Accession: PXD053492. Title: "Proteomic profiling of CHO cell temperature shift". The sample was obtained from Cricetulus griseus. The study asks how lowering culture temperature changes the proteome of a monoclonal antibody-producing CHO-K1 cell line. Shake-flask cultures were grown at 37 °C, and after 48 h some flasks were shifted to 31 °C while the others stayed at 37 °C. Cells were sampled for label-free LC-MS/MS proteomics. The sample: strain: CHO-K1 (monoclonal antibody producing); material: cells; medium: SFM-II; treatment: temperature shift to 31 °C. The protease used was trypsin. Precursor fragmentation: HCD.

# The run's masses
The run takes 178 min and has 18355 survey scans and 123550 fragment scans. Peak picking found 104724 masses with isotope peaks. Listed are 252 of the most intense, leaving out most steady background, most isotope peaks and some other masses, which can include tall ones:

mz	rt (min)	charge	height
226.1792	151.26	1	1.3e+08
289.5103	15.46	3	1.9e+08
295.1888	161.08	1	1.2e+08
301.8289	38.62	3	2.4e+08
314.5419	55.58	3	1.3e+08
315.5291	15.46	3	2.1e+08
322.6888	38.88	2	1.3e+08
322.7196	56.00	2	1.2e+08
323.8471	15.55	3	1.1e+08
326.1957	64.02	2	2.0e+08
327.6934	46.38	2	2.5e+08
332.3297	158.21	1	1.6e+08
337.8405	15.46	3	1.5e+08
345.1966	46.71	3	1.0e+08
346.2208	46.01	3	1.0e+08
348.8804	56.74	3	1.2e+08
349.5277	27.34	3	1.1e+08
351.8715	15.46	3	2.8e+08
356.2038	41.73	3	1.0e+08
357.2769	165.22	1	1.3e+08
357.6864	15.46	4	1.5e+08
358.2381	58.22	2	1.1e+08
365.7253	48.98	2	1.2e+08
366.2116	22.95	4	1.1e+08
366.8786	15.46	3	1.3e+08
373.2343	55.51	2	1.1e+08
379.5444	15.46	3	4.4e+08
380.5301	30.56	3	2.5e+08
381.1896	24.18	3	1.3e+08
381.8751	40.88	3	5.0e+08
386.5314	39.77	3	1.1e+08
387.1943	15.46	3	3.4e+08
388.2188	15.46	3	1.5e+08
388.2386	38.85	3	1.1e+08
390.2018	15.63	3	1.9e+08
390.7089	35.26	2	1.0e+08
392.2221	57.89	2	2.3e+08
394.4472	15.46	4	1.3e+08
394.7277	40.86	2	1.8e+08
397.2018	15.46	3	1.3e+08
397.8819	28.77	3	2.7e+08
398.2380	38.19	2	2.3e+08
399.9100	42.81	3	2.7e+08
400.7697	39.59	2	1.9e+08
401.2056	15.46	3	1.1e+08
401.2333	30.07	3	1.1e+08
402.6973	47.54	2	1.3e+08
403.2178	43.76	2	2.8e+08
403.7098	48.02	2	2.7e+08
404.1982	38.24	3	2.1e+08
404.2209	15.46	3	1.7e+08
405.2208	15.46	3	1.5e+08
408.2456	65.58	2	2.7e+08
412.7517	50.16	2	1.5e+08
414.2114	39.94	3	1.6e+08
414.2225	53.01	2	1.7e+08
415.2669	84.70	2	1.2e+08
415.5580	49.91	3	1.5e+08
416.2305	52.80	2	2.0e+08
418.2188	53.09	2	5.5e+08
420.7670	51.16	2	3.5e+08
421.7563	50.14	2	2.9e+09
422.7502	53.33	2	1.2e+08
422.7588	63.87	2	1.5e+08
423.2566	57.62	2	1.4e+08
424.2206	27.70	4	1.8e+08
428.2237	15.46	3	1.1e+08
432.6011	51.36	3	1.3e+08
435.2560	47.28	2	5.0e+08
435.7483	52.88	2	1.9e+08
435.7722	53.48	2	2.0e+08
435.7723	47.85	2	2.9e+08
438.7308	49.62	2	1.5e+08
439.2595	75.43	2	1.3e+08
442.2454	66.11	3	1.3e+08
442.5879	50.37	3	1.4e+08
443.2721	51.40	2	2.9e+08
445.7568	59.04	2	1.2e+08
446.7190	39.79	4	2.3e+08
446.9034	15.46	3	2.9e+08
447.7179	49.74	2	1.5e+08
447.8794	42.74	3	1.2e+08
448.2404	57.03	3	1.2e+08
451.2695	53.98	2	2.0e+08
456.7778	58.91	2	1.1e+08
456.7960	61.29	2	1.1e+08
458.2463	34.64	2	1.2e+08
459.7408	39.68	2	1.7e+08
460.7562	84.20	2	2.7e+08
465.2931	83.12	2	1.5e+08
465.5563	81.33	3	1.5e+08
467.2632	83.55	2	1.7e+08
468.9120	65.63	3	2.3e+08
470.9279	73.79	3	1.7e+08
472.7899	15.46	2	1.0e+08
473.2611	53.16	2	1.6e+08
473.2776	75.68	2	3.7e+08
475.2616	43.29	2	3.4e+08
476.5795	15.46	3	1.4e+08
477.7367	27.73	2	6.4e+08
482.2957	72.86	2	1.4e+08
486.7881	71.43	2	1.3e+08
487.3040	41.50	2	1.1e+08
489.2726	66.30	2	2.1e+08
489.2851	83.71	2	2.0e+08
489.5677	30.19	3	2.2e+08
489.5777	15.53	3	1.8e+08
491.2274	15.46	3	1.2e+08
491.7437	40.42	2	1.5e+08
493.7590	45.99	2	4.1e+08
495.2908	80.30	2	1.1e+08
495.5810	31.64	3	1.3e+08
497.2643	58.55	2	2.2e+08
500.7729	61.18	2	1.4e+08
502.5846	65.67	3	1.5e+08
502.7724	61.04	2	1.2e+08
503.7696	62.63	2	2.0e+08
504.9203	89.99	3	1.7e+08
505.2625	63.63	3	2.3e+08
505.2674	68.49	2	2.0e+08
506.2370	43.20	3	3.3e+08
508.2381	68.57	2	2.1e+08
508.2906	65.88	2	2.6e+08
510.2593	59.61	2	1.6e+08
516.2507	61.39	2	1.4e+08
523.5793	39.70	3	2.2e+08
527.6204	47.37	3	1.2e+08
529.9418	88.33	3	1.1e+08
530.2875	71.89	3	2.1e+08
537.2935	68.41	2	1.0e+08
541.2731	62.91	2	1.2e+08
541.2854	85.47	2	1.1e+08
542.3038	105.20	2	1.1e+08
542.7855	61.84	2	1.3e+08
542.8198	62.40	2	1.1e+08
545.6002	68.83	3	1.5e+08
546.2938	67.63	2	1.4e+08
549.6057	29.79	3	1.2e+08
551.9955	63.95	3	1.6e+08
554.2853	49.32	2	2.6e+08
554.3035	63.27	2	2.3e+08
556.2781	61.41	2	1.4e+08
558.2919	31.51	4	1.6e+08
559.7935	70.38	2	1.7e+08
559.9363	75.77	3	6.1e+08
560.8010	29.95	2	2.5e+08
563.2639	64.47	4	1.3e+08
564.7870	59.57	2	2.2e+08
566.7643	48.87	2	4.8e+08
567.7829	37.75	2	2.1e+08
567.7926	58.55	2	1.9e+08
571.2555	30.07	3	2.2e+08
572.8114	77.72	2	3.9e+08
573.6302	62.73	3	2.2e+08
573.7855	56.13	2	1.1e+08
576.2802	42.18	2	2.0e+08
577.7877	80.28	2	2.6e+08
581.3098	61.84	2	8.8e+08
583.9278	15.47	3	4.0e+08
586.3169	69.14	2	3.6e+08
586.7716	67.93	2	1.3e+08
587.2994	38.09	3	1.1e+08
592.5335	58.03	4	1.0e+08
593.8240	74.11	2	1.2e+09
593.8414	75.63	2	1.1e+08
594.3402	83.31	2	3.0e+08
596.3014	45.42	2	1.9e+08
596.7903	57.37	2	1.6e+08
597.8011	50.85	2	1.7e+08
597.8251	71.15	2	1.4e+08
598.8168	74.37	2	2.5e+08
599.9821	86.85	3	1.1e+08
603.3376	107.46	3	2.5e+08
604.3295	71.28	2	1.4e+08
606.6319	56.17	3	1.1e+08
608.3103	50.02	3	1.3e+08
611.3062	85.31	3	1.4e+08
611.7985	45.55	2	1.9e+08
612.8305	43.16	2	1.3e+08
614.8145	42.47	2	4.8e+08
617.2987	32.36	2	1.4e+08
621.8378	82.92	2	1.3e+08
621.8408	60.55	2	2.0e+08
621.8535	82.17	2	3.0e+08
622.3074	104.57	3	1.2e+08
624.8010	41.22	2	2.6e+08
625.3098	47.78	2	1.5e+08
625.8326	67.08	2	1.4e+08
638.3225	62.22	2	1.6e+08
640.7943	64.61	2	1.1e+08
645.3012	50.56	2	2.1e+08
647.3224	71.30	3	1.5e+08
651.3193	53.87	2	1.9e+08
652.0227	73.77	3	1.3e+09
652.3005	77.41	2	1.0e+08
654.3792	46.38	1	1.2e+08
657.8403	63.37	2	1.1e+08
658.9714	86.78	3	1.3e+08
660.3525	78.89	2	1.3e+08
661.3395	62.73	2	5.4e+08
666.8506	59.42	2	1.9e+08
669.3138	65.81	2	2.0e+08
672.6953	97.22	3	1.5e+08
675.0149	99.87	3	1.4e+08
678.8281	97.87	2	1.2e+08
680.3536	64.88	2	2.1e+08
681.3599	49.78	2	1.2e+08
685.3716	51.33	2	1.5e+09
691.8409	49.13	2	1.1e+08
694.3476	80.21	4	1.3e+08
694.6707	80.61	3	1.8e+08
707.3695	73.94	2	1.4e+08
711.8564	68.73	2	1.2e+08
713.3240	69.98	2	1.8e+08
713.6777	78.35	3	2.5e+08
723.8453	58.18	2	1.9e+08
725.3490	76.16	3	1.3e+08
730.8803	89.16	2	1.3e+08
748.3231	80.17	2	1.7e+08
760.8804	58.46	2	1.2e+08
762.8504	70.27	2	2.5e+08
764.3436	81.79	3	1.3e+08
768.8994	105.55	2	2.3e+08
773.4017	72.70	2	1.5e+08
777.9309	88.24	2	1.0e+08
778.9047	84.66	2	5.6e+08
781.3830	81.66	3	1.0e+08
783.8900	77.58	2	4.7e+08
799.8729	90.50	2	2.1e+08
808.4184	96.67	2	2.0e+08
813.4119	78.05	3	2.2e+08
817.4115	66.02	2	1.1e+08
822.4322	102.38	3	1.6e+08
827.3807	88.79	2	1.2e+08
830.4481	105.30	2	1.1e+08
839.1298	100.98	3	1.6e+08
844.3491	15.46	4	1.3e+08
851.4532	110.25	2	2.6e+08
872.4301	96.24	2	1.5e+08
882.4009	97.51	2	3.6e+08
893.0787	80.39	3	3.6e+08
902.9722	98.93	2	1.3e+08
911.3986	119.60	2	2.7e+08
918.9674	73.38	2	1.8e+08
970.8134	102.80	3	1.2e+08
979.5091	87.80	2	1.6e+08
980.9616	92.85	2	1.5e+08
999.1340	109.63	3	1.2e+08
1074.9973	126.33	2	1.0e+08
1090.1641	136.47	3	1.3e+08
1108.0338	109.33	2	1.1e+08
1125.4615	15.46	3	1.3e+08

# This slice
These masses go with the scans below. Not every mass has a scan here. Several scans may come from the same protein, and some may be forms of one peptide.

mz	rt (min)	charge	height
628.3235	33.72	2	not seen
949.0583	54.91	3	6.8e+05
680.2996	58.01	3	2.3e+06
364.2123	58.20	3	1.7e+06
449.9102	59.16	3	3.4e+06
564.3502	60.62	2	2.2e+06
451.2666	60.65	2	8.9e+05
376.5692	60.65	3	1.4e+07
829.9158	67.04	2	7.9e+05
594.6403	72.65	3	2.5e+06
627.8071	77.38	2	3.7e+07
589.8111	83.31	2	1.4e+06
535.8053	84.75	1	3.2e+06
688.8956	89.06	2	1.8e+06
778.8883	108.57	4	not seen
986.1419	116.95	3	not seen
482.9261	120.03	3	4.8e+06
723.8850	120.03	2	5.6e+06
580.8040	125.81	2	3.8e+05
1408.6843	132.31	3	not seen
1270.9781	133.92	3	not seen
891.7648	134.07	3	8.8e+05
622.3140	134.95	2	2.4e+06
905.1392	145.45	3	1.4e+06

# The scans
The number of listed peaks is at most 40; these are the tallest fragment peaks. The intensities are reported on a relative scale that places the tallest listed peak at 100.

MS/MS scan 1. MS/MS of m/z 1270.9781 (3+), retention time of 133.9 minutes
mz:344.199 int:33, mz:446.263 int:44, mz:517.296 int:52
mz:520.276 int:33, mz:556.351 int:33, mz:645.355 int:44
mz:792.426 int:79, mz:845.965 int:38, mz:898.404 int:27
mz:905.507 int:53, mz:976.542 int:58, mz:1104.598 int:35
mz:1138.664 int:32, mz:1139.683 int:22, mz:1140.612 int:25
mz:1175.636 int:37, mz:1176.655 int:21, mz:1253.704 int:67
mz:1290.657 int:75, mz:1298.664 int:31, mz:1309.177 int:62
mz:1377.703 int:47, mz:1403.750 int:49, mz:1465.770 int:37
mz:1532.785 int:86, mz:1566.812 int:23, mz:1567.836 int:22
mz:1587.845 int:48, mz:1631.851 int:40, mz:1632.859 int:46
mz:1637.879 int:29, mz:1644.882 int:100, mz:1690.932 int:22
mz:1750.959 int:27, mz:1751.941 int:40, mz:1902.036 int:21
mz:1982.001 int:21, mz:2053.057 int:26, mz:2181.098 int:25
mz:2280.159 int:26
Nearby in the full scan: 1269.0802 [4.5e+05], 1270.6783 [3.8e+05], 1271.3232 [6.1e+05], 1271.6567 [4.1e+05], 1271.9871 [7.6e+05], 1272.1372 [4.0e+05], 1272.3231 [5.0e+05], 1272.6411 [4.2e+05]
Fragment assignments: 446.26 -> y4 | 517.30 -> y5 | 645.36 -> y6 | 792.43 -> y7 | 905.51 -> y8 | 976.54 -> y9 | 1104.60 -> y10 | 1175.64 -> y11 | 1290.66 -> y12 | 1403.75 -> y13 | 1532.79 -> y14 | 1631.85 -> y15 | 344.20 -> b3 | 556.35 -> b5 | 1138.66 -> b10 | 1253.70 -> b11 | 1465.77 -> b13 | 1566.81 -> b14 | 1637.88 -> b15 | 1750.96 -> b16 | 1632.86 -> y15 13C
Top candidate: MLVVLLQANRDPDTAIDDAQVELDAQALFQAGELK
Match confidence: 90%

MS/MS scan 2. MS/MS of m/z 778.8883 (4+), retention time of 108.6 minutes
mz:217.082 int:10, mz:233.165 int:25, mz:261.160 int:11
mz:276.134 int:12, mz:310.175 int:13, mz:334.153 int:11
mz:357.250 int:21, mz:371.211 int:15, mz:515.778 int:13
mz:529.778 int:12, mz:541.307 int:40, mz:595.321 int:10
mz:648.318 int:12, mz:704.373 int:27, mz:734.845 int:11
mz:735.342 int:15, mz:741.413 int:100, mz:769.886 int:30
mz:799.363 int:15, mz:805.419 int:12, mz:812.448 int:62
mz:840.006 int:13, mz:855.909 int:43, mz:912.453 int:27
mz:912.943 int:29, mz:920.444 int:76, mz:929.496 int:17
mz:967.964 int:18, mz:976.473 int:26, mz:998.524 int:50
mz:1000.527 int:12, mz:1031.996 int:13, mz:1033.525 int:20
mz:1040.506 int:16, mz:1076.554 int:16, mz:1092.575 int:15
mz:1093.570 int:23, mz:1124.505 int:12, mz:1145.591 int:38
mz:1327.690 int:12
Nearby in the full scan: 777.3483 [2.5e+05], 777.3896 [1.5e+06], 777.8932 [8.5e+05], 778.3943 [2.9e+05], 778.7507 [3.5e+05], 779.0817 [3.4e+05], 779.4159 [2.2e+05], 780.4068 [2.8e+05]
Fragment assignments: 310.18 -> y2 | 1124.51 -> y9 | 734.85 -> y12(2+) | 799.36 -> y13(2+) | 855.91 -> y14(2+) | 912.45 -> y15(2+) | 976.47 -> y16(2+) | 1040.51 -> y17(2+) | 541.31 -> b5 | 704.37 -> b6 | 805.42 -> b7 | 920.44 -> b8 | 1033.53 -> b9 | 967.96 -> y16-NH3(2+) | 1032.00 -> y17-NH3(2+) | 735.34 -> y12(2+) 13C
Top candidate: RLEAAYTDLQQILESEKDLEQAEEYK
Match confidence: 90%
Probable co-eluting peptide: ESKKEDLVFIFWAPESAPLK (3+, m/z 778.75): 217.08 -> b2 | 357.25 -> y3 | 741.41 -> y7 | 812.45 -> y8 | 929.50 -> b8 | 998.52 -> y9 | 1076.55 -> b9 | 1145.59 -> y10

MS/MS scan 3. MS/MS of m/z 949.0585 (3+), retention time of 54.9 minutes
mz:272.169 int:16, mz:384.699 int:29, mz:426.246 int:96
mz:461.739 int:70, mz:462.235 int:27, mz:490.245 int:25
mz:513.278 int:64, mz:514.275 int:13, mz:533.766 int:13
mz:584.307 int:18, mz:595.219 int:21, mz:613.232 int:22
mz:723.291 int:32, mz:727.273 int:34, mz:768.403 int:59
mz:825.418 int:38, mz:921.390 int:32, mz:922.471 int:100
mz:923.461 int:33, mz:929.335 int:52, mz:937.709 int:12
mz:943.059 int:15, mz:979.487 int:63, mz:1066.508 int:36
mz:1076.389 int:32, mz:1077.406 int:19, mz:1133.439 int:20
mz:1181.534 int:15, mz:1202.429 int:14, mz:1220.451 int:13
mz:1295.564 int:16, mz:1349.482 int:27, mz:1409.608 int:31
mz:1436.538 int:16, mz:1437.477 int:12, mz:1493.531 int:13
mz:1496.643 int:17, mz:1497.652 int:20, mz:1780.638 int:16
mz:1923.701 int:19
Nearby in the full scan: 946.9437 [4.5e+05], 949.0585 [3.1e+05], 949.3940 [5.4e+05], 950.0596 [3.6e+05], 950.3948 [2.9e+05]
Fragment assignments: 272.17 -> y2 | 426.25 -> y4 | 513.28 -> y5 | 584.31 -> y6 | 768.40 -> y8 | 384.70 -> y8(2+) | 825.42 -> y9 | 922.47 -> y10 | 461.74 -> y10(2+) | 979.49 -> y11 | 490.25 -> y11(2+) | 1066.51 -> y12 | 533.77 -> y12(2+) | 1181.53 -> y13 | 1295.56 -> y15 | 1409.61 -> y17 | 1496.64 -> y18 | 613.23 -> b5 | 727.27 -> b6 | 929.34 -> b8 | 1076.39 -> b9 | 1133.44 -> b10 | 1220.45 -> b11 | 1349.48 -> b12 | 1436.54 -> b13 | 1493.53 -> b14 | 1923.70 -> b20 | 595.22 -> b5-H2O | 1202.43 -> b11-H2O | 943.06 -> parent-H2O(3+) | 1497.65 -> y18 13C
Top candidate: HC[Carbamidomethyl]DSINSDFGSESGGGGDSGPGPSASPGPR
Match confidence: 99%

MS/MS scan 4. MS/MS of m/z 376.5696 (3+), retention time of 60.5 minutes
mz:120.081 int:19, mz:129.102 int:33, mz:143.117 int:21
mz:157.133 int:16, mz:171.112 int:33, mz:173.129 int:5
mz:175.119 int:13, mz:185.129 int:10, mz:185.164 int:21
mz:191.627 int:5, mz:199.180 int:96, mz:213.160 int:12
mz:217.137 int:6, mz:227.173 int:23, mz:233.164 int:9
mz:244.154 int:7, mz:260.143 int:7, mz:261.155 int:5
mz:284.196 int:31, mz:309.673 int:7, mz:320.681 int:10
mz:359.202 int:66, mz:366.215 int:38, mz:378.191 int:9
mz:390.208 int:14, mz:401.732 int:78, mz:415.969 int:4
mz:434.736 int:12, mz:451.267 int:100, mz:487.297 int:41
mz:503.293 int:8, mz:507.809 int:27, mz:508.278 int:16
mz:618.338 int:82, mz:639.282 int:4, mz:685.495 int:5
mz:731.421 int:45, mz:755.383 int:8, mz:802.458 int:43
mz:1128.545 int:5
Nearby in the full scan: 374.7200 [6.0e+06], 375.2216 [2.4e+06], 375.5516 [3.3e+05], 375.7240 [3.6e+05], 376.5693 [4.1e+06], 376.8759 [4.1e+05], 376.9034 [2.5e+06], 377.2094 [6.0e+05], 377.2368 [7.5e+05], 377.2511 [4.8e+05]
Fragment assignments: 175.12 -> y1 | 359.20 -> y3 | 487.30 -> y4 | 244.15 -> y4(2+) | 618.34 -> y5 | 309.67 -> y5(2+) | 731.42 -> y6 | 366.22 -> y6(2+) | 802.46 -> y7 | 401.73 -> y7(2+) | 451.27 -> y8(2+) | 507.81 -> y9(2+) | 227.17 -> b2 | 199.18 -> a2 | 143.12 -> int(VA-CO) | 157.13 -> int(AL-CO) | 171.11 -> int(VA) | 185.13 -> int(AL) | 185.16 -> int(IV-CO) | 213.16 -> int(IV) | 260.14 -> int(MK) | 284.20 -> int(IVA)
Top candidate: LIVALMKPSR
Match confidence: 99%

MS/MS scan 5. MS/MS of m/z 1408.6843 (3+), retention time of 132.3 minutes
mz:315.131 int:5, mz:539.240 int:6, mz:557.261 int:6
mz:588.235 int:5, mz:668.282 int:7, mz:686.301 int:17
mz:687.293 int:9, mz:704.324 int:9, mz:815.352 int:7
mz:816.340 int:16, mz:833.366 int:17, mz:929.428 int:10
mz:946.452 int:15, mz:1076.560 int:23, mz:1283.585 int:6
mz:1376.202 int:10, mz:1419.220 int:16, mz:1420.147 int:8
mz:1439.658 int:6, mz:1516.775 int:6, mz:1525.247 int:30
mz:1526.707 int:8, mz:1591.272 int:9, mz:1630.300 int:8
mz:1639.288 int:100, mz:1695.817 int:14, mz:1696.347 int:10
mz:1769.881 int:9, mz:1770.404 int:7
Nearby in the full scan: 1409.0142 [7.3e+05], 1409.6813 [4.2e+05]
Fragment assignments: 1076.56 -> y9 | 1419.22 -> y26(2+) | 1525.25 -> y28(2+) | 1639.29 -> y30(2+) | 1695.82 -> y31(2+) | 557.26 -> b5 | 686.30 -> b6 | 833.37 -> b7 | 946.45 -> b8 | 1516.78 -> y13-NH3 | 1630.30 -> y30-H2O(2+) | 539.24 -> b5-H2O | 668.28 -> b6-H2O | 815.35 -> b7-H2O | 816.34 -> b7-NH3 | 929.43 -> b8-NH3 | 315.13 -> int(ENA)
Top candidate: ELENAEFIPMPDSPTPLSAAFSESEKDTLPYEELQGLK picked at isotope +1
Match confidence: 60%
Runners-up: something else [40%]

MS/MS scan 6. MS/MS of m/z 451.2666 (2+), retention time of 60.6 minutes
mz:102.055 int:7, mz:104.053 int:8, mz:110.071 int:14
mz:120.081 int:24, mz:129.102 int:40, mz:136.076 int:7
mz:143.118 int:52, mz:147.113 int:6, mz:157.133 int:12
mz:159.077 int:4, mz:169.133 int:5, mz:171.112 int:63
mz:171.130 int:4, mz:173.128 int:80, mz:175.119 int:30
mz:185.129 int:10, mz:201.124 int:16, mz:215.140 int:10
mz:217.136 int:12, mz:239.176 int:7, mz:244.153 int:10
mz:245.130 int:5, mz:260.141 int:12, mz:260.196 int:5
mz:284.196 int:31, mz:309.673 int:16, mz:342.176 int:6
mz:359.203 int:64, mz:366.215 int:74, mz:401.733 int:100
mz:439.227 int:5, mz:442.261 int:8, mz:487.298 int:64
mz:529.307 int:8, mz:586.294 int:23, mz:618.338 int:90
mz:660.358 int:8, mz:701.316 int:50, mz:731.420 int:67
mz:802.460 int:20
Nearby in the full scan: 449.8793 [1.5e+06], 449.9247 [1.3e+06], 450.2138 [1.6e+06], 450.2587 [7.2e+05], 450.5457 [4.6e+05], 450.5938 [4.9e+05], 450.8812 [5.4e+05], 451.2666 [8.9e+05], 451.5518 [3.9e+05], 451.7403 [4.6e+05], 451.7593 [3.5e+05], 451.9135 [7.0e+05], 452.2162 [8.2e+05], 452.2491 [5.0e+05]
Against scan 4, the neutral mass is about 226.17 Da lighter. Recurring here: scan 4's y4, y4(2+), y5, y5(2+), y6, y6(2+), y7 and y7(2+).
Fragment assignments: 175.12 -> y1 | 359.20 -> y3 | 487.30 -> y4 | 244.15 -> y4(2+) | 618.34 -> y5 | 309.67 -> y5(2+) | 731.42 -> y6 | 366.22 -> y6(2+) | 802.46 -> y7 | 401.73 -> y7(2+) | 171.11 -> b2 | 284.20 -> b3 | 342.18 -> y3-NH3 | 143.12 -> a2 | 442.26 -> parent-H2O(2+) | 157.13 -> int(AL-CO) | 185.13 -> int(AL) | 217.14 -> int(LM-CO) | 245.13 -> int(LM) | 260.14 -> int(MK) | 104.05 -> imm(M)
Top candidate: VALMKPSR
Match confidence: 99%

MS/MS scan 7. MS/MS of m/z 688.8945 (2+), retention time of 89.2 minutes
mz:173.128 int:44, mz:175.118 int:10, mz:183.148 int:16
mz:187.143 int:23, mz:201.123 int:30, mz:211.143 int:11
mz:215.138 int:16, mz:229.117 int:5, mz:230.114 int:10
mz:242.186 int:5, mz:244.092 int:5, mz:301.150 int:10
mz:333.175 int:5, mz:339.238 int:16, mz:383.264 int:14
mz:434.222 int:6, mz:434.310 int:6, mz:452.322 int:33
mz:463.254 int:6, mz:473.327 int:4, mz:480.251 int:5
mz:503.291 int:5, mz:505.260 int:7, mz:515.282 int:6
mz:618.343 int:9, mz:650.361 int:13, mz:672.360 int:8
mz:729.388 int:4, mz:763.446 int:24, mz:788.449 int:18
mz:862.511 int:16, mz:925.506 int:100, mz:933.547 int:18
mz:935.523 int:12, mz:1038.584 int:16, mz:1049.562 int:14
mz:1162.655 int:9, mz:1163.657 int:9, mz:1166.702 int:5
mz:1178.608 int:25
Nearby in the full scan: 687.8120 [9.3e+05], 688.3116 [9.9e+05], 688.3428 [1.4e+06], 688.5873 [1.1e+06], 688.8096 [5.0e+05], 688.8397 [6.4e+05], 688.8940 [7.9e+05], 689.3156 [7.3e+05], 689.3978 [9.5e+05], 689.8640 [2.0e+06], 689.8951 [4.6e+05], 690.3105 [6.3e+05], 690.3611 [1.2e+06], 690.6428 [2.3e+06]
Fragment assignments: 175.12 -> y1 | 503.29 -> y4 | 650.36 -> y5 | 763.45 -> y6 | 862.51 -> y7 | 933.55 -> y8 | 1162.66 -> y10 | 215.14 -> b2 | 515.28 -> b5 | 187.14 -> a2 | 301.15 -> int(TQA) | 1163.66 -> y10 13C
Top candidate: TITQAVIFLNTR
Match confidence: 50%
Runners-up: TITQAVIFINTR [50%]
The sequence fits with Ile and with Leu.

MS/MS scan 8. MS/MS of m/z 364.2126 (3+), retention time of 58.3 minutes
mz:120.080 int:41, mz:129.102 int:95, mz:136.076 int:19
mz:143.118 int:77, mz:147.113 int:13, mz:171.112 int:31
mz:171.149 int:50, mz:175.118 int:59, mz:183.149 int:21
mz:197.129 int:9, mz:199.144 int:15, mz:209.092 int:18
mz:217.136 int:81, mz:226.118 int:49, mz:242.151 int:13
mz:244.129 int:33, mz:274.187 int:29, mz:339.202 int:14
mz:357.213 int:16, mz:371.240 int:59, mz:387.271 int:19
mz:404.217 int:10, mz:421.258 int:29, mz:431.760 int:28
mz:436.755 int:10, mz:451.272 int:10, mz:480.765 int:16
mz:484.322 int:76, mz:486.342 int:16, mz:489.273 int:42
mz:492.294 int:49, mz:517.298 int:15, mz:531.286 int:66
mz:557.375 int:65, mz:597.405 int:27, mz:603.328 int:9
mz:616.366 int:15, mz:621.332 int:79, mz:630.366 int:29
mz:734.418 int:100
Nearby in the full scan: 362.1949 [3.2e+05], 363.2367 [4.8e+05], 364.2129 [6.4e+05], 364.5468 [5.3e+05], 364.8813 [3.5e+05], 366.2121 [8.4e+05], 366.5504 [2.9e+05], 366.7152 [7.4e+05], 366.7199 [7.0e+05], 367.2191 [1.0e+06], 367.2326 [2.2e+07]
Fragment assignments: 175.12 -> y1 | 274.19 -> y2 | 421.26 -> y3 | 492.29 -> y4 | 621.33 -> y5 | 734.42 -> y6 | 431.76 -> y7(2+) | 489.27 -> y8(2+) | 357.21 -> b3 | 603.33 -> y5-H2O | 480.77 -> y8-NH3(2+) | 339.20 -> b3-H2O | 120.08 -> imm(F)
Top candidate: IDKLEAFVR
Match confidence: 99%

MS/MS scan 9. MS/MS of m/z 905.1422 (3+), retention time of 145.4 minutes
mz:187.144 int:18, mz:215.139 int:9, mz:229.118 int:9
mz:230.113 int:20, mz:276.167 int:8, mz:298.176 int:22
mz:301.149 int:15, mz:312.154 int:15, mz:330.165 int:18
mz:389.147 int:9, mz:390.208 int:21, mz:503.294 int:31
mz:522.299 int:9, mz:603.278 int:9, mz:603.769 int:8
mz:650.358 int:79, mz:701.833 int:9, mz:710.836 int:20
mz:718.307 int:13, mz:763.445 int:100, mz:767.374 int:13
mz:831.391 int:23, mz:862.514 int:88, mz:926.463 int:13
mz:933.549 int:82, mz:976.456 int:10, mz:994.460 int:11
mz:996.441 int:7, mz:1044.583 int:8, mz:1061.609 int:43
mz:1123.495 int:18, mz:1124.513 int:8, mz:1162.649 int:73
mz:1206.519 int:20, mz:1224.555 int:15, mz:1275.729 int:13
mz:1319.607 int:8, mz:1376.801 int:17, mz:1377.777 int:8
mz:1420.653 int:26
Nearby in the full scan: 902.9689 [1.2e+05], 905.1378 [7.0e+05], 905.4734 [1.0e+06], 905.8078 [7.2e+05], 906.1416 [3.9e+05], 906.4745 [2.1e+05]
Fragment assignments: 276.17 -> y2 | 390.21 -> y3 | 503.29 -> y4 | 650.36 -> y5 | 763.45 -> y6 | 862.51 -> y7 | 933.55 -> y8 | 1061.61 -> y9 | 1162.65 -> y10 | 1275.73 -> y11 | 1376.80 -> y12 | 229.12 -> b2 | 330.17 -> b3 | 603.28 -> b5 | 718.31 -> b6 | 831.39 -> b7 | 994.46 -> b8 | 1123.50 -> b9 | 1224.56 -> b10 | 1044.58 -> y9-NH3 | 522.30 -> y9-H2O(2+) | 312.15 -> b3-H2O | 1206.52 -> b10-H2O | 1319.61 -> b11-H2O | 1420.65 -> b12-H2O | 187.14 -> int(TL-CO) | 215.14 -> int(TL) | 230.11 -> int(TQ) | 301.15 -> int(TQA) | 389.15 -> int(LC[Carbamidomethyl]D)
Top candidate: LDTLC[Carbamidomethyl]DLYETLTITQAVIFLNTR
Match confidence: 50%
Runners-up: LDTLC[Carbamidomethyl]DLYETLTITQAVIFINTR [50%]
The sequence fits with Ile and with Leu.

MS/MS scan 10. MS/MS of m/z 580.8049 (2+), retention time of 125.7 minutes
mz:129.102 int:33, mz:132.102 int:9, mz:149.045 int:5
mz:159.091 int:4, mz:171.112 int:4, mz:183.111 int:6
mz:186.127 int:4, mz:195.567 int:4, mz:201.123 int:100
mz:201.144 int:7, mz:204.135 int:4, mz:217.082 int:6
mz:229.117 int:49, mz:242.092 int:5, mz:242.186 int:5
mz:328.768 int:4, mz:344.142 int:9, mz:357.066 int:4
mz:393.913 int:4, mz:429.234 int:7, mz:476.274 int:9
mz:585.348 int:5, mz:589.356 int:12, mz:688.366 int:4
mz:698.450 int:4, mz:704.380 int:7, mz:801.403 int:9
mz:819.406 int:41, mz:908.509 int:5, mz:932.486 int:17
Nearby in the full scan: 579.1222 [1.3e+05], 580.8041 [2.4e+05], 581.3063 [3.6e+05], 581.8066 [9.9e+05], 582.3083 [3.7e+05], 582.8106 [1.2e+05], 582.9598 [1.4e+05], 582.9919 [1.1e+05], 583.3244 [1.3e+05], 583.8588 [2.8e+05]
Fragment assignments: 132.10 -> y1 | 476.27 -> y4 | 589.36 -> y5 | 704.38 -> y6 | 819.41 -> y7 | 932.49 -> y8 | 229.12 -> b2 | 801.40 -> y7-H2O | 201.12 -> a2 | 217.08 -> int(SE) | 242.19 -> int(LK) | 344.14 -> int(LDD)
Top candidate: DLLDDLKSEL
Match confidence: 50%
Runners-up: DLIDDLKSEL [50%]
The sequence fits with Ile and with Leu.

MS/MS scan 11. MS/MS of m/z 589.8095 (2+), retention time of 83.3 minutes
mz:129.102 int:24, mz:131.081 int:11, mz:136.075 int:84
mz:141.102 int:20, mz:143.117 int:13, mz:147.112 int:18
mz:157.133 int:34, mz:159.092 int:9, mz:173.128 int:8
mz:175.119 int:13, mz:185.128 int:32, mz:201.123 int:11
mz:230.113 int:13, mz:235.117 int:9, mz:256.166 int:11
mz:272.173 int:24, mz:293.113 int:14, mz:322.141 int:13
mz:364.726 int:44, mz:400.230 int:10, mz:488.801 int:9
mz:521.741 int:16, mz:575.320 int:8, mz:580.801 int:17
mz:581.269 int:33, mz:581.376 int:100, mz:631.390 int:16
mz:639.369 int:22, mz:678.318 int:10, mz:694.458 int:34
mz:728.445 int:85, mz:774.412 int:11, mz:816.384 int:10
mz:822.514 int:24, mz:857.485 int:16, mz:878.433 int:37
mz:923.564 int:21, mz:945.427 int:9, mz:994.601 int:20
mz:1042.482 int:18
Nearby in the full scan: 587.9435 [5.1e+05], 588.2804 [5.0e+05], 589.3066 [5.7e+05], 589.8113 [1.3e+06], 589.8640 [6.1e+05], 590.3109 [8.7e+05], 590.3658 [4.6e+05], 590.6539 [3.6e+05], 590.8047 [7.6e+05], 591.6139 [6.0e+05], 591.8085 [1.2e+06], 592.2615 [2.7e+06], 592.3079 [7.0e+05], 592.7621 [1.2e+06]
Fragment assignments: 175.12 -> y1 | 631.39 -> y5 | 728.45 -> y6 | 364.73 -> y6(2+) | 857.49 -> y7 | 322.14 -> b3 | 131.08 -> a2 | 580.80 -> parent-H2O(2+) | 136.08 -> imm(Y)
Top candidate: SAYEPPVLFR
Match confidence: 90%
Probable co-eluting peptide: ALATQLPVLPR (2+, m/z 589.87): 185.13 -> b2 | 256.17 -> b3 | 272.17 -> y2 | 581.38 -> y5 | 694.46 -> y6 | 822.51 -> y7 | 923.56 -> y8 | 994.60 -> y9

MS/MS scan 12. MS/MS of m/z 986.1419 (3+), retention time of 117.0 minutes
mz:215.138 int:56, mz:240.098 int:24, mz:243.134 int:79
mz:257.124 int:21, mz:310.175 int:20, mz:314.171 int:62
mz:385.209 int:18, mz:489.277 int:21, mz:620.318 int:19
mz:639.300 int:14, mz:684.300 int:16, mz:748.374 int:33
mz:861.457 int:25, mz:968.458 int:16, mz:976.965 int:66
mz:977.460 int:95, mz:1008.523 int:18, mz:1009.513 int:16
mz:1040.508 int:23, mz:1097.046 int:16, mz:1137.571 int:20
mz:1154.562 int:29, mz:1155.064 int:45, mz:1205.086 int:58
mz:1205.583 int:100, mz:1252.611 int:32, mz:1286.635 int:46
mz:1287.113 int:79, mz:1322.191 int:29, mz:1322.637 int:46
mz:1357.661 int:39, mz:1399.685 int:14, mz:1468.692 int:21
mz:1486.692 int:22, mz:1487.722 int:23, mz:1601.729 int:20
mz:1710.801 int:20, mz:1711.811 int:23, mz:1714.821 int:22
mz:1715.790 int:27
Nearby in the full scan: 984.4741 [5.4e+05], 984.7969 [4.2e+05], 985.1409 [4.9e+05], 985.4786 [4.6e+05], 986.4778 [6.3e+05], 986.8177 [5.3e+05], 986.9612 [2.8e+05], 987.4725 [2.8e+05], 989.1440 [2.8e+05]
Fragment assignments: 310.18 -> y2 | 639.30 -> y5 | 1252.61 -> y10 | 1468.69 -> y12 | 1710.80 -> y14 | 1040.51 -> y17(2+) | 1097.05 -> y18(2+) | 1154.56 -> y19(2+) | 1205.09 -> y20(2+) | 1286.64 -> y21(2+) | 1357.66 -> y23(2+) | 243.13 -> b2 | 314.17 -> b3 | 385.21 -> b4 | 215.14 -> a2 | 1155.06 -> y19(2+) 13C | 1205.58 -> y20(2+) 13C | 1711.81 -> y14 13C
Top candidate: LEAAYTDLQQILESEKDLEQAEEYK
Match confidence: 99%

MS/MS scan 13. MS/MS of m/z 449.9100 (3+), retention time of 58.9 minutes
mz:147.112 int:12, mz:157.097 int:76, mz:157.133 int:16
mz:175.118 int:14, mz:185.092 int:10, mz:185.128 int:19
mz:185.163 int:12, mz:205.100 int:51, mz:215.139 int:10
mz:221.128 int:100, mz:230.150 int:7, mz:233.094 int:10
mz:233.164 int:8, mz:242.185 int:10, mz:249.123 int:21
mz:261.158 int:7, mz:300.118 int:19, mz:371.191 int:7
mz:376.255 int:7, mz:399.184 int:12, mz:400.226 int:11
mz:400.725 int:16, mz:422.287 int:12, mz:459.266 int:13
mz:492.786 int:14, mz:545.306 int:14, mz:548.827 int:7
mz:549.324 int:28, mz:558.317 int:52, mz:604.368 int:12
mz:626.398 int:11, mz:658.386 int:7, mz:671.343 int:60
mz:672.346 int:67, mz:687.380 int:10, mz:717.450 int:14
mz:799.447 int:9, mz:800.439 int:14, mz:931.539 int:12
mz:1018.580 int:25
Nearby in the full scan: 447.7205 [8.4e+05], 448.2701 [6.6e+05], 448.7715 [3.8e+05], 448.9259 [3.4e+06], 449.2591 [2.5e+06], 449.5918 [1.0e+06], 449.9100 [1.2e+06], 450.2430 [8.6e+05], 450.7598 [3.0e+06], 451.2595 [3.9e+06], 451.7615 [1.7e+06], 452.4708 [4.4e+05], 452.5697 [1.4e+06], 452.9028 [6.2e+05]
Fragment assignments: 147.11 -> y1 | 376.26 -> y3 | 604.37 -> y5 | 717.45 -> y6 | 931.54 -> y8 | 1018.58 -> y9 | 558.32 -> y10(2+) | 233.09 -> b2 | 205.10 -> a2 | 300.12 -> int(PSD) | 399.18 -> int(PSDV)
Top candidate: TMPSDVLEVTKK
Match confidence: 99%

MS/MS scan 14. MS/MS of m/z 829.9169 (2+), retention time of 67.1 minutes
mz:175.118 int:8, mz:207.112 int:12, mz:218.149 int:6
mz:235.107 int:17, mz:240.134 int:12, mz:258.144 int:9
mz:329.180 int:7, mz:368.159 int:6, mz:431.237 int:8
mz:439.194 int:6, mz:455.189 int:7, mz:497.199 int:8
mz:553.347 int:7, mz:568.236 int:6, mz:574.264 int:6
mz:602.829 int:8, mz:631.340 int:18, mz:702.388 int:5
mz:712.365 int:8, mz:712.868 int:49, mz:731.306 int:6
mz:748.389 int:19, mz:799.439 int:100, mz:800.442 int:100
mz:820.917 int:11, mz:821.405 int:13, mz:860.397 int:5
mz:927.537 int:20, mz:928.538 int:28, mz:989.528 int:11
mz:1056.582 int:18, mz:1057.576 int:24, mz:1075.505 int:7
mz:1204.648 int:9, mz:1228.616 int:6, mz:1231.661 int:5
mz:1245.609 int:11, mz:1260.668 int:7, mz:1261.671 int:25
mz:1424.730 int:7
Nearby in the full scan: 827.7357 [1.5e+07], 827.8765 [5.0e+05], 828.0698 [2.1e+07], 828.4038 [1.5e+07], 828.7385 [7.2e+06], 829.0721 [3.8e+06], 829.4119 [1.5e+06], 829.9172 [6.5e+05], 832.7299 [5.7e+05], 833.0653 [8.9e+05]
Fragment assignments: 175.12 -> y1 | 800.44 -> y7 | 928.54 -> y8 | 1057.58 -> y9 | 1204.65 -> y10 | 602.83 -> y10(2+) | 1261.67 -> y11 | 631.34 -> y11(2+) | 1424.73 -> y12 | 712.87 -> y12(2+) | 748.39 -> y13(2+) | 235.11 -> b2 | 455.19 -> b4 | 731.31 -> b6 | 207.11 -> a2 | 820.92 -> parent-H2O(2+) | 821.41 -> parent-NH3(2+)
Top candidate: YAYGFEKPSAIQER
Match confidence: 90%

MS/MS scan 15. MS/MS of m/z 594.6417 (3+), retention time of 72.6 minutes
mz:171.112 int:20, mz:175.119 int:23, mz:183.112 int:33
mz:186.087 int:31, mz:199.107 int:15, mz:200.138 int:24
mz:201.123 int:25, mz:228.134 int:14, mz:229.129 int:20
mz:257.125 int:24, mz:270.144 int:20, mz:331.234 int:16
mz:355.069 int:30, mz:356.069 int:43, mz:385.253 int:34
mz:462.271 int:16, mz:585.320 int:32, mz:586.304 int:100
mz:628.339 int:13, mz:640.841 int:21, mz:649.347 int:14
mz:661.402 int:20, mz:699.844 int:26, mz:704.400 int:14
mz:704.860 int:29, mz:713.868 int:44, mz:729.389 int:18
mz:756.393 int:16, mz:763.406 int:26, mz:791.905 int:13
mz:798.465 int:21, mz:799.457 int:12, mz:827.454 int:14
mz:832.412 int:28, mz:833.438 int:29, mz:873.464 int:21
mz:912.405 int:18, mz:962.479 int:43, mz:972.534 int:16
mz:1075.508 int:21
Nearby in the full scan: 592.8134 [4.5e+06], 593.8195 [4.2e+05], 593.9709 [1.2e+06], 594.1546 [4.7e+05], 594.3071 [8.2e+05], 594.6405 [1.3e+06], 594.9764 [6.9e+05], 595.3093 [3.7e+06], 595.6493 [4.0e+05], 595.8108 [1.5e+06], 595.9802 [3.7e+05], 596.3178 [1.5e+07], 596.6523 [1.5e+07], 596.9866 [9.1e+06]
Fragment assignments: 175.12 -> y1 | 385.25 -> y3 | 661.40 -> y5 | 798.47 -> y6 | 585.32 -> y9(2+) | 649.35 -> y10(2+) | 713.87 -> y11(2+) | 763.41 -> y12(2+) | 186.09 -> b3 | 257.13 -> b4 | 640.84 -> y10-NH3(2+) | 704.86 -> y11-H2O(2+) | 229.13 -> a4
Top candidate: AGGAVEQEELHYIPIR
Match confidence: 99%
Probable co-eluting peptide: QVEEEIMALK (2+, m/z 595.31): 228.13 -> b2 | 331.23 -> y3 | 462.27 -> y4 | 704.40 -> y6 | 833.44 -> y7 | 962.48 -> y8

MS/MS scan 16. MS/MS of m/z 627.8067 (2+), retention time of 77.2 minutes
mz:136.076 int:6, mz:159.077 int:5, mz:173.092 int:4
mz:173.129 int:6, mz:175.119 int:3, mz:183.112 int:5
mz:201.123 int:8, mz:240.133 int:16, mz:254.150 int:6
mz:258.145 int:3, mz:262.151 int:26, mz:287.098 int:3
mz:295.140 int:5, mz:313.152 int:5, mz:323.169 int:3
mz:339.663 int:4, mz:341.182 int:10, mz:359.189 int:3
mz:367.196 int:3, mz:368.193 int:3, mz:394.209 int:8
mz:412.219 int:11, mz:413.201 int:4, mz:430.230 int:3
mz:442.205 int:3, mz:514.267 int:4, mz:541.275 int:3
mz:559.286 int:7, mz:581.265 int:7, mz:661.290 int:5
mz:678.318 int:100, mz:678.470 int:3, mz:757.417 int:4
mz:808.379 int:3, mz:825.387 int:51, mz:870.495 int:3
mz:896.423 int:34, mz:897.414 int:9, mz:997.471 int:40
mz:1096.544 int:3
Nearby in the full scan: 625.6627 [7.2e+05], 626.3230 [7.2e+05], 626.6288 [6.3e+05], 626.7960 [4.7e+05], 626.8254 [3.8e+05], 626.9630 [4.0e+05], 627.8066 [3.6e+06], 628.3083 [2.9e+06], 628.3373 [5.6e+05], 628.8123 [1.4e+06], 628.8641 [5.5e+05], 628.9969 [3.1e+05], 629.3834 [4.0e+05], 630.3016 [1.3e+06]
Fragment assignments: 175.12 -> y1 | 262.15 -> y2 | 581.27 -> y5 | 678.32 -> y6 | 339.66 -> y6(2+) | 825.39 -> y7 | 413.20 -> y7(2+) | 896.42 -> y8 | 997.47 -> y9 | 1096.54 -> y10 | 159.08 -> b2 | 258.15 -> b3 | 359.19 -> b4 | 430.23 -> b5 | 661.29 -> y6-NH3 | 240.13 -> b3-H2O | 341.18 -> b4-H2O | 412.22 -> b5-H2O | 559.29 -> b6-H2O | 173.09 -> int(TA) | 173.13 -> int(TV-CO) | 183.11 -> int(TV-H2O) | 201.12 -> int(TV)
Top candidate: GTVTAFPGFDSR
Match confidence: 99%

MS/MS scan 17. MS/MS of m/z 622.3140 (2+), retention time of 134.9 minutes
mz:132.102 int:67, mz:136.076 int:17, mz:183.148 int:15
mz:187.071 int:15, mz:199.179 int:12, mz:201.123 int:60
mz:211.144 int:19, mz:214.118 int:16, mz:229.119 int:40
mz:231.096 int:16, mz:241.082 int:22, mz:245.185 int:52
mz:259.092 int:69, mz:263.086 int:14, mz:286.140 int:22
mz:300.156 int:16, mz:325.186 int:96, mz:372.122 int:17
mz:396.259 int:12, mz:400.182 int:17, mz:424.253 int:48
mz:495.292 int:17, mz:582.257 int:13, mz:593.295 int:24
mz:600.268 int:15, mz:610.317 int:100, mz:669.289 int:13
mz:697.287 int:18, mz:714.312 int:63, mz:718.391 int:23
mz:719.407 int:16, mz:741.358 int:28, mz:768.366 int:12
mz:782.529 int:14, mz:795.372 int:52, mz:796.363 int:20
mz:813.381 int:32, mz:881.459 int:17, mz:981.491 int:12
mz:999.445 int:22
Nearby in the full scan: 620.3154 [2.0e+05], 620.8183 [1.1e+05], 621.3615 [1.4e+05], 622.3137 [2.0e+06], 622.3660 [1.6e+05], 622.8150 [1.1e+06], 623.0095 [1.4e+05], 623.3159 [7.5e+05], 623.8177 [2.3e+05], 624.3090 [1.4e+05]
Fragment assignments: 132.10 -> y1 | 245.19 -> y2 | 259.09 -> b2 | 600.27 -> b5 | 714.31 -> b6 | 813.38 -> b7 | 999.45 -> b9 | 241.08 -> b2-H2O | 372.12 -> b3-H2O | 582.26 -> b5-H2O | 697.29 -> b6-NH3 | 795.37 -> b7-H2O | 231.10 -> a2 | 183.15 -> int(PL-CO) | 187.07 -> int(AD) | 201.12 -> int(DL-CO) | 211.14 -> int(PL) | 214.12 -> int(NV) | 229.12 -> int(DL) | 286.14 -> int(VAD) | 300.16 -> int(ADL) | 325.19 -> int(PLN) | 400.18 -> int(NVAD) | 424.25 -> int(PLNV) | 495.29 -> int(PLNVA) | 610.32 -> int(PLNVAD)
Top candidate: EEMPLNVADLI
Match confidence: 99%

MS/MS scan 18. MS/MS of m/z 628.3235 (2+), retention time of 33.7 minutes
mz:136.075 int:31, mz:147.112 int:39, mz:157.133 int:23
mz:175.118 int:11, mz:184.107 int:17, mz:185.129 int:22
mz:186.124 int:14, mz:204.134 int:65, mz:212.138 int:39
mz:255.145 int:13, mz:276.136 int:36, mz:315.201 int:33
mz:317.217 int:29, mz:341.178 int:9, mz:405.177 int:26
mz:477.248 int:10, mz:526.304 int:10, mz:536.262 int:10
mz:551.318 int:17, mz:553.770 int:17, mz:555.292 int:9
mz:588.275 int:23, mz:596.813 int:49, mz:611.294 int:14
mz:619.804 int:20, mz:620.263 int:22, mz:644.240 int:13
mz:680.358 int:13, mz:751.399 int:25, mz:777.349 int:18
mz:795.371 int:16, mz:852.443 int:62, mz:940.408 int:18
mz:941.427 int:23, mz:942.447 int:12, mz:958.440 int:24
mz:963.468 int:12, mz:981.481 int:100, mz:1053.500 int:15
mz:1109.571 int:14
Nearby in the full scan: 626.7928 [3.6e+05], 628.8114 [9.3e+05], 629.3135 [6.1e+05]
Fragment assignments: 147.11 -> y1 | 315.20 -> y3 | 795.37 -> y8 | 958.44 -> y9 | 536.26 -> y10(2+) | 185.13 -> b2 | 1053.50 -> y10-H2O | 157.13 -> a2 | 619.80 -> parent-NH3(2+) | 136.08 -> imm(Y)
Top candidate: ALIYGNHGDPAK
Match confidence: 90%

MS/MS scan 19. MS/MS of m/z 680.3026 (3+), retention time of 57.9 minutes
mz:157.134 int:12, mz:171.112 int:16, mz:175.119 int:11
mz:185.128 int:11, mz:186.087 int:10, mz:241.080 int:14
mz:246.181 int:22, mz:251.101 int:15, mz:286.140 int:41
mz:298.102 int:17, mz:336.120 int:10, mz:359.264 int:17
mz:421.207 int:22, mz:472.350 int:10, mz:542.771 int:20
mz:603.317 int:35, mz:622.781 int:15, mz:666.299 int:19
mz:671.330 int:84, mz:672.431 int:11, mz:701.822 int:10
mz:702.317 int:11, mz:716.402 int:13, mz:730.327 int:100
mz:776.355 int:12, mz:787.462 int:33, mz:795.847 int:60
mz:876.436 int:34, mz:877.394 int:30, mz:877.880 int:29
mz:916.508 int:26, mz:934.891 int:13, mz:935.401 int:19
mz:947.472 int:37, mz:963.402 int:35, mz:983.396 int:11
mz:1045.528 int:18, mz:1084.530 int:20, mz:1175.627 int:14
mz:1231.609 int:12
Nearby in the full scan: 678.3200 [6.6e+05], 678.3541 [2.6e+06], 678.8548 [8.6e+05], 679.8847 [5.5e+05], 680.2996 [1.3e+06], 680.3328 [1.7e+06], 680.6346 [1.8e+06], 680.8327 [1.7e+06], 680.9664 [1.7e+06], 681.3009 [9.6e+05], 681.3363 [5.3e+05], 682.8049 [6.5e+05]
Fragment assignments: 175.12 -> y1 | 603.32 -> y6 | 716.40 -> y7 | 876.44 -> y8 | 947.47 -> y9 | 1084.53 -> y10 | 542.77 -> y10(2+) | 622.78 -> y11(2+) | 666.30 -> y12(2+) | 701.82 -> y13(2+) | 730.33 -> y14(2+) | 795.85 -> y15(2+) | 934.89 -> y17(2+) | 963.40 -> y18(2+) | 171.11 -> b2 | 286.14 -> b3 | 336.12 -> int(GDY)
Top candidate: LGDYMGASC[Carbamidomethyl]HAC[Carbamidomethyl]IGGTNVR
Match confidence: 99%

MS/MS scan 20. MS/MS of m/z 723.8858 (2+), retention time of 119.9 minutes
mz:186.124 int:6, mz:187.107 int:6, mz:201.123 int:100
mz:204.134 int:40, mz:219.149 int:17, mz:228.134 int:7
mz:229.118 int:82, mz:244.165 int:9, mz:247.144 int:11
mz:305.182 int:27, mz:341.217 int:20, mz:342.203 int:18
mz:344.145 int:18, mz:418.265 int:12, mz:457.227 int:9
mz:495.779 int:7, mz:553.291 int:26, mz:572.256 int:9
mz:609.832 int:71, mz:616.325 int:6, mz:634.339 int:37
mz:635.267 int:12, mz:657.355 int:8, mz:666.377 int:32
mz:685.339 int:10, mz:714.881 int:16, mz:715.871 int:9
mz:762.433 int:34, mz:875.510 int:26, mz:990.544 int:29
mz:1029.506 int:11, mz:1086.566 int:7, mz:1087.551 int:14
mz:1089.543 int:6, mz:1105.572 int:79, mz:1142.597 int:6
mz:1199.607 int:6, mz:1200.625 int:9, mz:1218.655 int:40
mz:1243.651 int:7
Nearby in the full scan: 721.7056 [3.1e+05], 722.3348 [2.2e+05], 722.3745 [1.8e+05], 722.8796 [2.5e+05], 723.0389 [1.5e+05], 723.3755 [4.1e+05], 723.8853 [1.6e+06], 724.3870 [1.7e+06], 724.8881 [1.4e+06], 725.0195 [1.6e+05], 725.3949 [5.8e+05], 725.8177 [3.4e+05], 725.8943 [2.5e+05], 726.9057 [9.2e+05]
Fragment assignments: 204.13 -> y2 | 305.18 -> y3 | 418.27 -> y4 | 634.34 -> y6 | 762.43 -> y7 | 875.51 -> y8 | 990.54 -> y9 | 495.78 -> y9(2+) | 1105.57 -> y10 | 553.29 -> y10(2+) | 1218.66 -> y11 | 609.83 -> y11(2+) | 666.38 -> y12(2+) | 229.12 -> b2 | 342.20 -> b3 | 457.23 -> b4 | 572.26 -> b5 | 685.34 -> b6 | 1029.51 -> b9 | 1142.60 -> b10 | 1243.65 -> b11 | 186.12 -> y2-H2O | 187.11 -> y2-NH3 | 616.33 -> y6-H2O | 1087.55 -> y10-H2O | 201.12 -> a2 | 714.88 -> parent-H2O(2+) | 344.15 -> int(LDD)
Top candidate: DLLDDLKSELTGK
Match confidence: 99%

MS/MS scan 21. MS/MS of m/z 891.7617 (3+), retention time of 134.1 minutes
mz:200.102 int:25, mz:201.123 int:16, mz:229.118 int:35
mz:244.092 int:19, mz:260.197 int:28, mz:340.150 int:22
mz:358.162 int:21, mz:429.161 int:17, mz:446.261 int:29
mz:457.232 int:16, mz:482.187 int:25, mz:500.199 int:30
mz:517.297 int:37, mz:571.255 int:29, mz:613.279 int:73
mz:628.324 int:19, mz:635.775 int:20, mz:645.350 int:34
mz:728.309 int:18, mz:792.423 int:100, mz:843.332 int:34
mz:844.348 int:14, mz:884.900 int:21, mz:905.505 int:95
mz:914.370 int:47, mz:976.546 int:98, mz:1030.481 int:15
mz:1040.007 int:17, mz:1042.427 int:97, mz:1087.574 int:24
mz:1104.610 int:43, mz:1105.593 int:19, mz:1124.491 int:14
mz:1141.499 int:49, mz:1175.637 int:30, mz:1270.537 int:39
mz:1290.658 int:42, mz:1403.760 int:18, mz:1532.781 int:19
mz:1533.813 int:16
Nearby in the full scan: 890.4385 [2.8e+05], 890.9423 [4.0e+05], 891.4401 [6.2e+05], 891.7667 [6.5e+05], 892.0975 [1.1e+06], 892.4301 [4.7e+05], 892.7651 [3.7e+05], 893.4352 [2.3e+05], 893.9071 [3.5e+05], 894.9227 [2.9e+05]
Compared with scan 1, the neutral mass is about 1137.65 Da lighter. The peaks in common include that scan's y7, y8, y9, y10, y11, y12, y13 and y14. Moved by the same mass: scan 1's b14 to 429.16 (b4 here).
Fragment assignments: 260.20 -> y2 | 446.26 -> y4 | 517.30 -> y5 | 645.35 -> y6 | 792.42 -> y7 | 905.51 -> y8 | 976.55 -> y9 | 1104.61 -> y10 | 1175.64 -> y11 | 1290.66 -> y12 | 1403.76 -> y13 | 1532.78 -> y14 | 429.16 -> b4 | 500.20 -> b5 | 613.28 -> b6 | 728.31 -> b7 | 843.33 -> b8 | 914.37 -> b9 | 1042.43 -> b10 | 1141.50 -> b11 | 1270.54 -> b12 | 628.32 -> y6-NH3 | 1087.57 -> y10-NH3 | 482.19 -> b5-H2O | 200.10 -> int(AQ) | 201.12 -> int(ID-CO) | 229.12 -> int(ID) | 340.15 -> int(ELD-H2O) | 358.16 -> int(ELD)
Top candidate: DPDTAIDDAQVELDAQALFQAGELK
Match confidence: 90%
Runners-up: PDDTAIDDAQVELDAQALFQAGELK [10%]
The peaks leave doubt about the order of one residue pair.

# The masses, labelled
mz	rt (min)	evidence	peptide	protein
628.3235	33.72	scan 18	ALIYGNHGDPAK	Mecr
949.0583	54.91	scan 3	HC[Carbamidomethyl]DSINSDFGSESGGGGDSGPGPSASPGPR	Nek9
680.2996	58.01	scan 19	LGDYMGASC[Carbamidomethyl]HAC[Carbamidomethyl]IGGTNVR	RNA helicase (A0A8C2LSK1)
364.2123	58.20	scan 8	IDKLEAFVR	Protein cappuccino (G3GWD0)
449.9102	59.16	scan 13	TMPSDVLEVTKK	RNA helicase (A0A8C2LSK1)
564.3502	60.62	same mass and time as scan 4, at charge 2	LIVALMKPSR	Annexin (A0A061IML2)
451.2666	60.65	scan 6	VALMKPSR	Annexin (A0A061IML2)
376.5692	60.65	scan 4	LIVALMKPSR	Annexin (A0A061IML2)
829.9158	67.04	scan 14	YAYGFEKPSAIQER	RNA helicase (A0A8C2LSK1) (or a close relative)
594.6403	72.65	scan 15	AGGAVEQEELHYIPIR	Nek9
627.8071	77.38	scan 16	GTVTAFPGFDSR	Annexin (A0A061IML2)
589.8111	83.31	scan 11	SAYEPPVLFR	Protein cappuccino (G3GWD0)
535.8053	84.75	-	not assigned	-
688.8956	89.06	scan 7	TITQAVIFLNTR (I or L uncertain)	RNA helicase (A0A8C2LSK1)
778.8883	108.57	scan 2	RLEAAYTDLQQILESEKDLEQAEEYK	Tbca
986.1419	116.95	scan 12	LEAAYTDLQQILESEKDLEQAEEYK	Tbca
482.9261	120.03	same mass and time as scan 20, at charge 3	DLLDDLKSELTGK	Annexin (A0A061IML2)
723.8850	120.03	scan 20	DLLDDLKSELTGK	Annexin (A0A061IML2)
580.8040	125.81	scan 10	DLLDDLKSEL (I or L uncertain)	Annexin (A0A061IML2)
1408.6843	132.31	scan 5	ELENAEFIPMPDSPTPLSAAFSESEKDTLPYEELQGLK picked at isotope +1 (uncertain)	Nek9, if the peptide is right
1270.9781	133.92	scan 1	MLVVLLQANRDPDTAIDDAQVELDAQALFQAGELK	Annexin (A0A061IML2)
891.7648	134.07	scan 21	DPDTAIDDAQVELDAQALFQAGELK	Annexin (A0A061IML2)
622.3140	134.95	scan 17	EEMPLNVADLI	RNA helicase (A0A8C2LSK1)
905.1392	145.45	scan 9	LDTLC[Carbamidomethyl]DLYETLTITQAVIFLNTR (I or L uncertain)	RNA helicase (A0A8C2LSK1)

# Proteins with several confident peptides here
- Scans 1, 4, 6, 10, 16, 20 and 21: 7 peptides of Annexin (H671_1g1311, A0A061IML2). These scans cover residues 151-162, 208-220, 224-233 and 296-330 of its 465 residues.
- Scans 2 and 12: 2 peptides of Tubulin-specific chaperone A (Tbca, A0A3L7I5Q3). These scans cover residues 70-95 of its 108 residues.
- Scans 3 and 15: 2 peptides of Serine/threonine-protein kinase Nek9 (Nek9, A0A8C2QLT0). These scans cover residues 10-55 of its 975 residues. Scan 5 may belong here too.
- Scans 7, 9, 13, 14, 17 and 19: 6 peptides of RNA helicase (LOC100769812, A0A8C2LSK1). These scans cover residues 48-61, 123-141, 215-226, 260-282 and 396-406 of its 406 residues. 1 of the peptides could also come from a close relative.
- Scans 8 and 11: 2 peptides of Protein cappuccino (I79_002051, G3GWD0). These scans cover residues 159-167 and 217-226 of its 240 residues.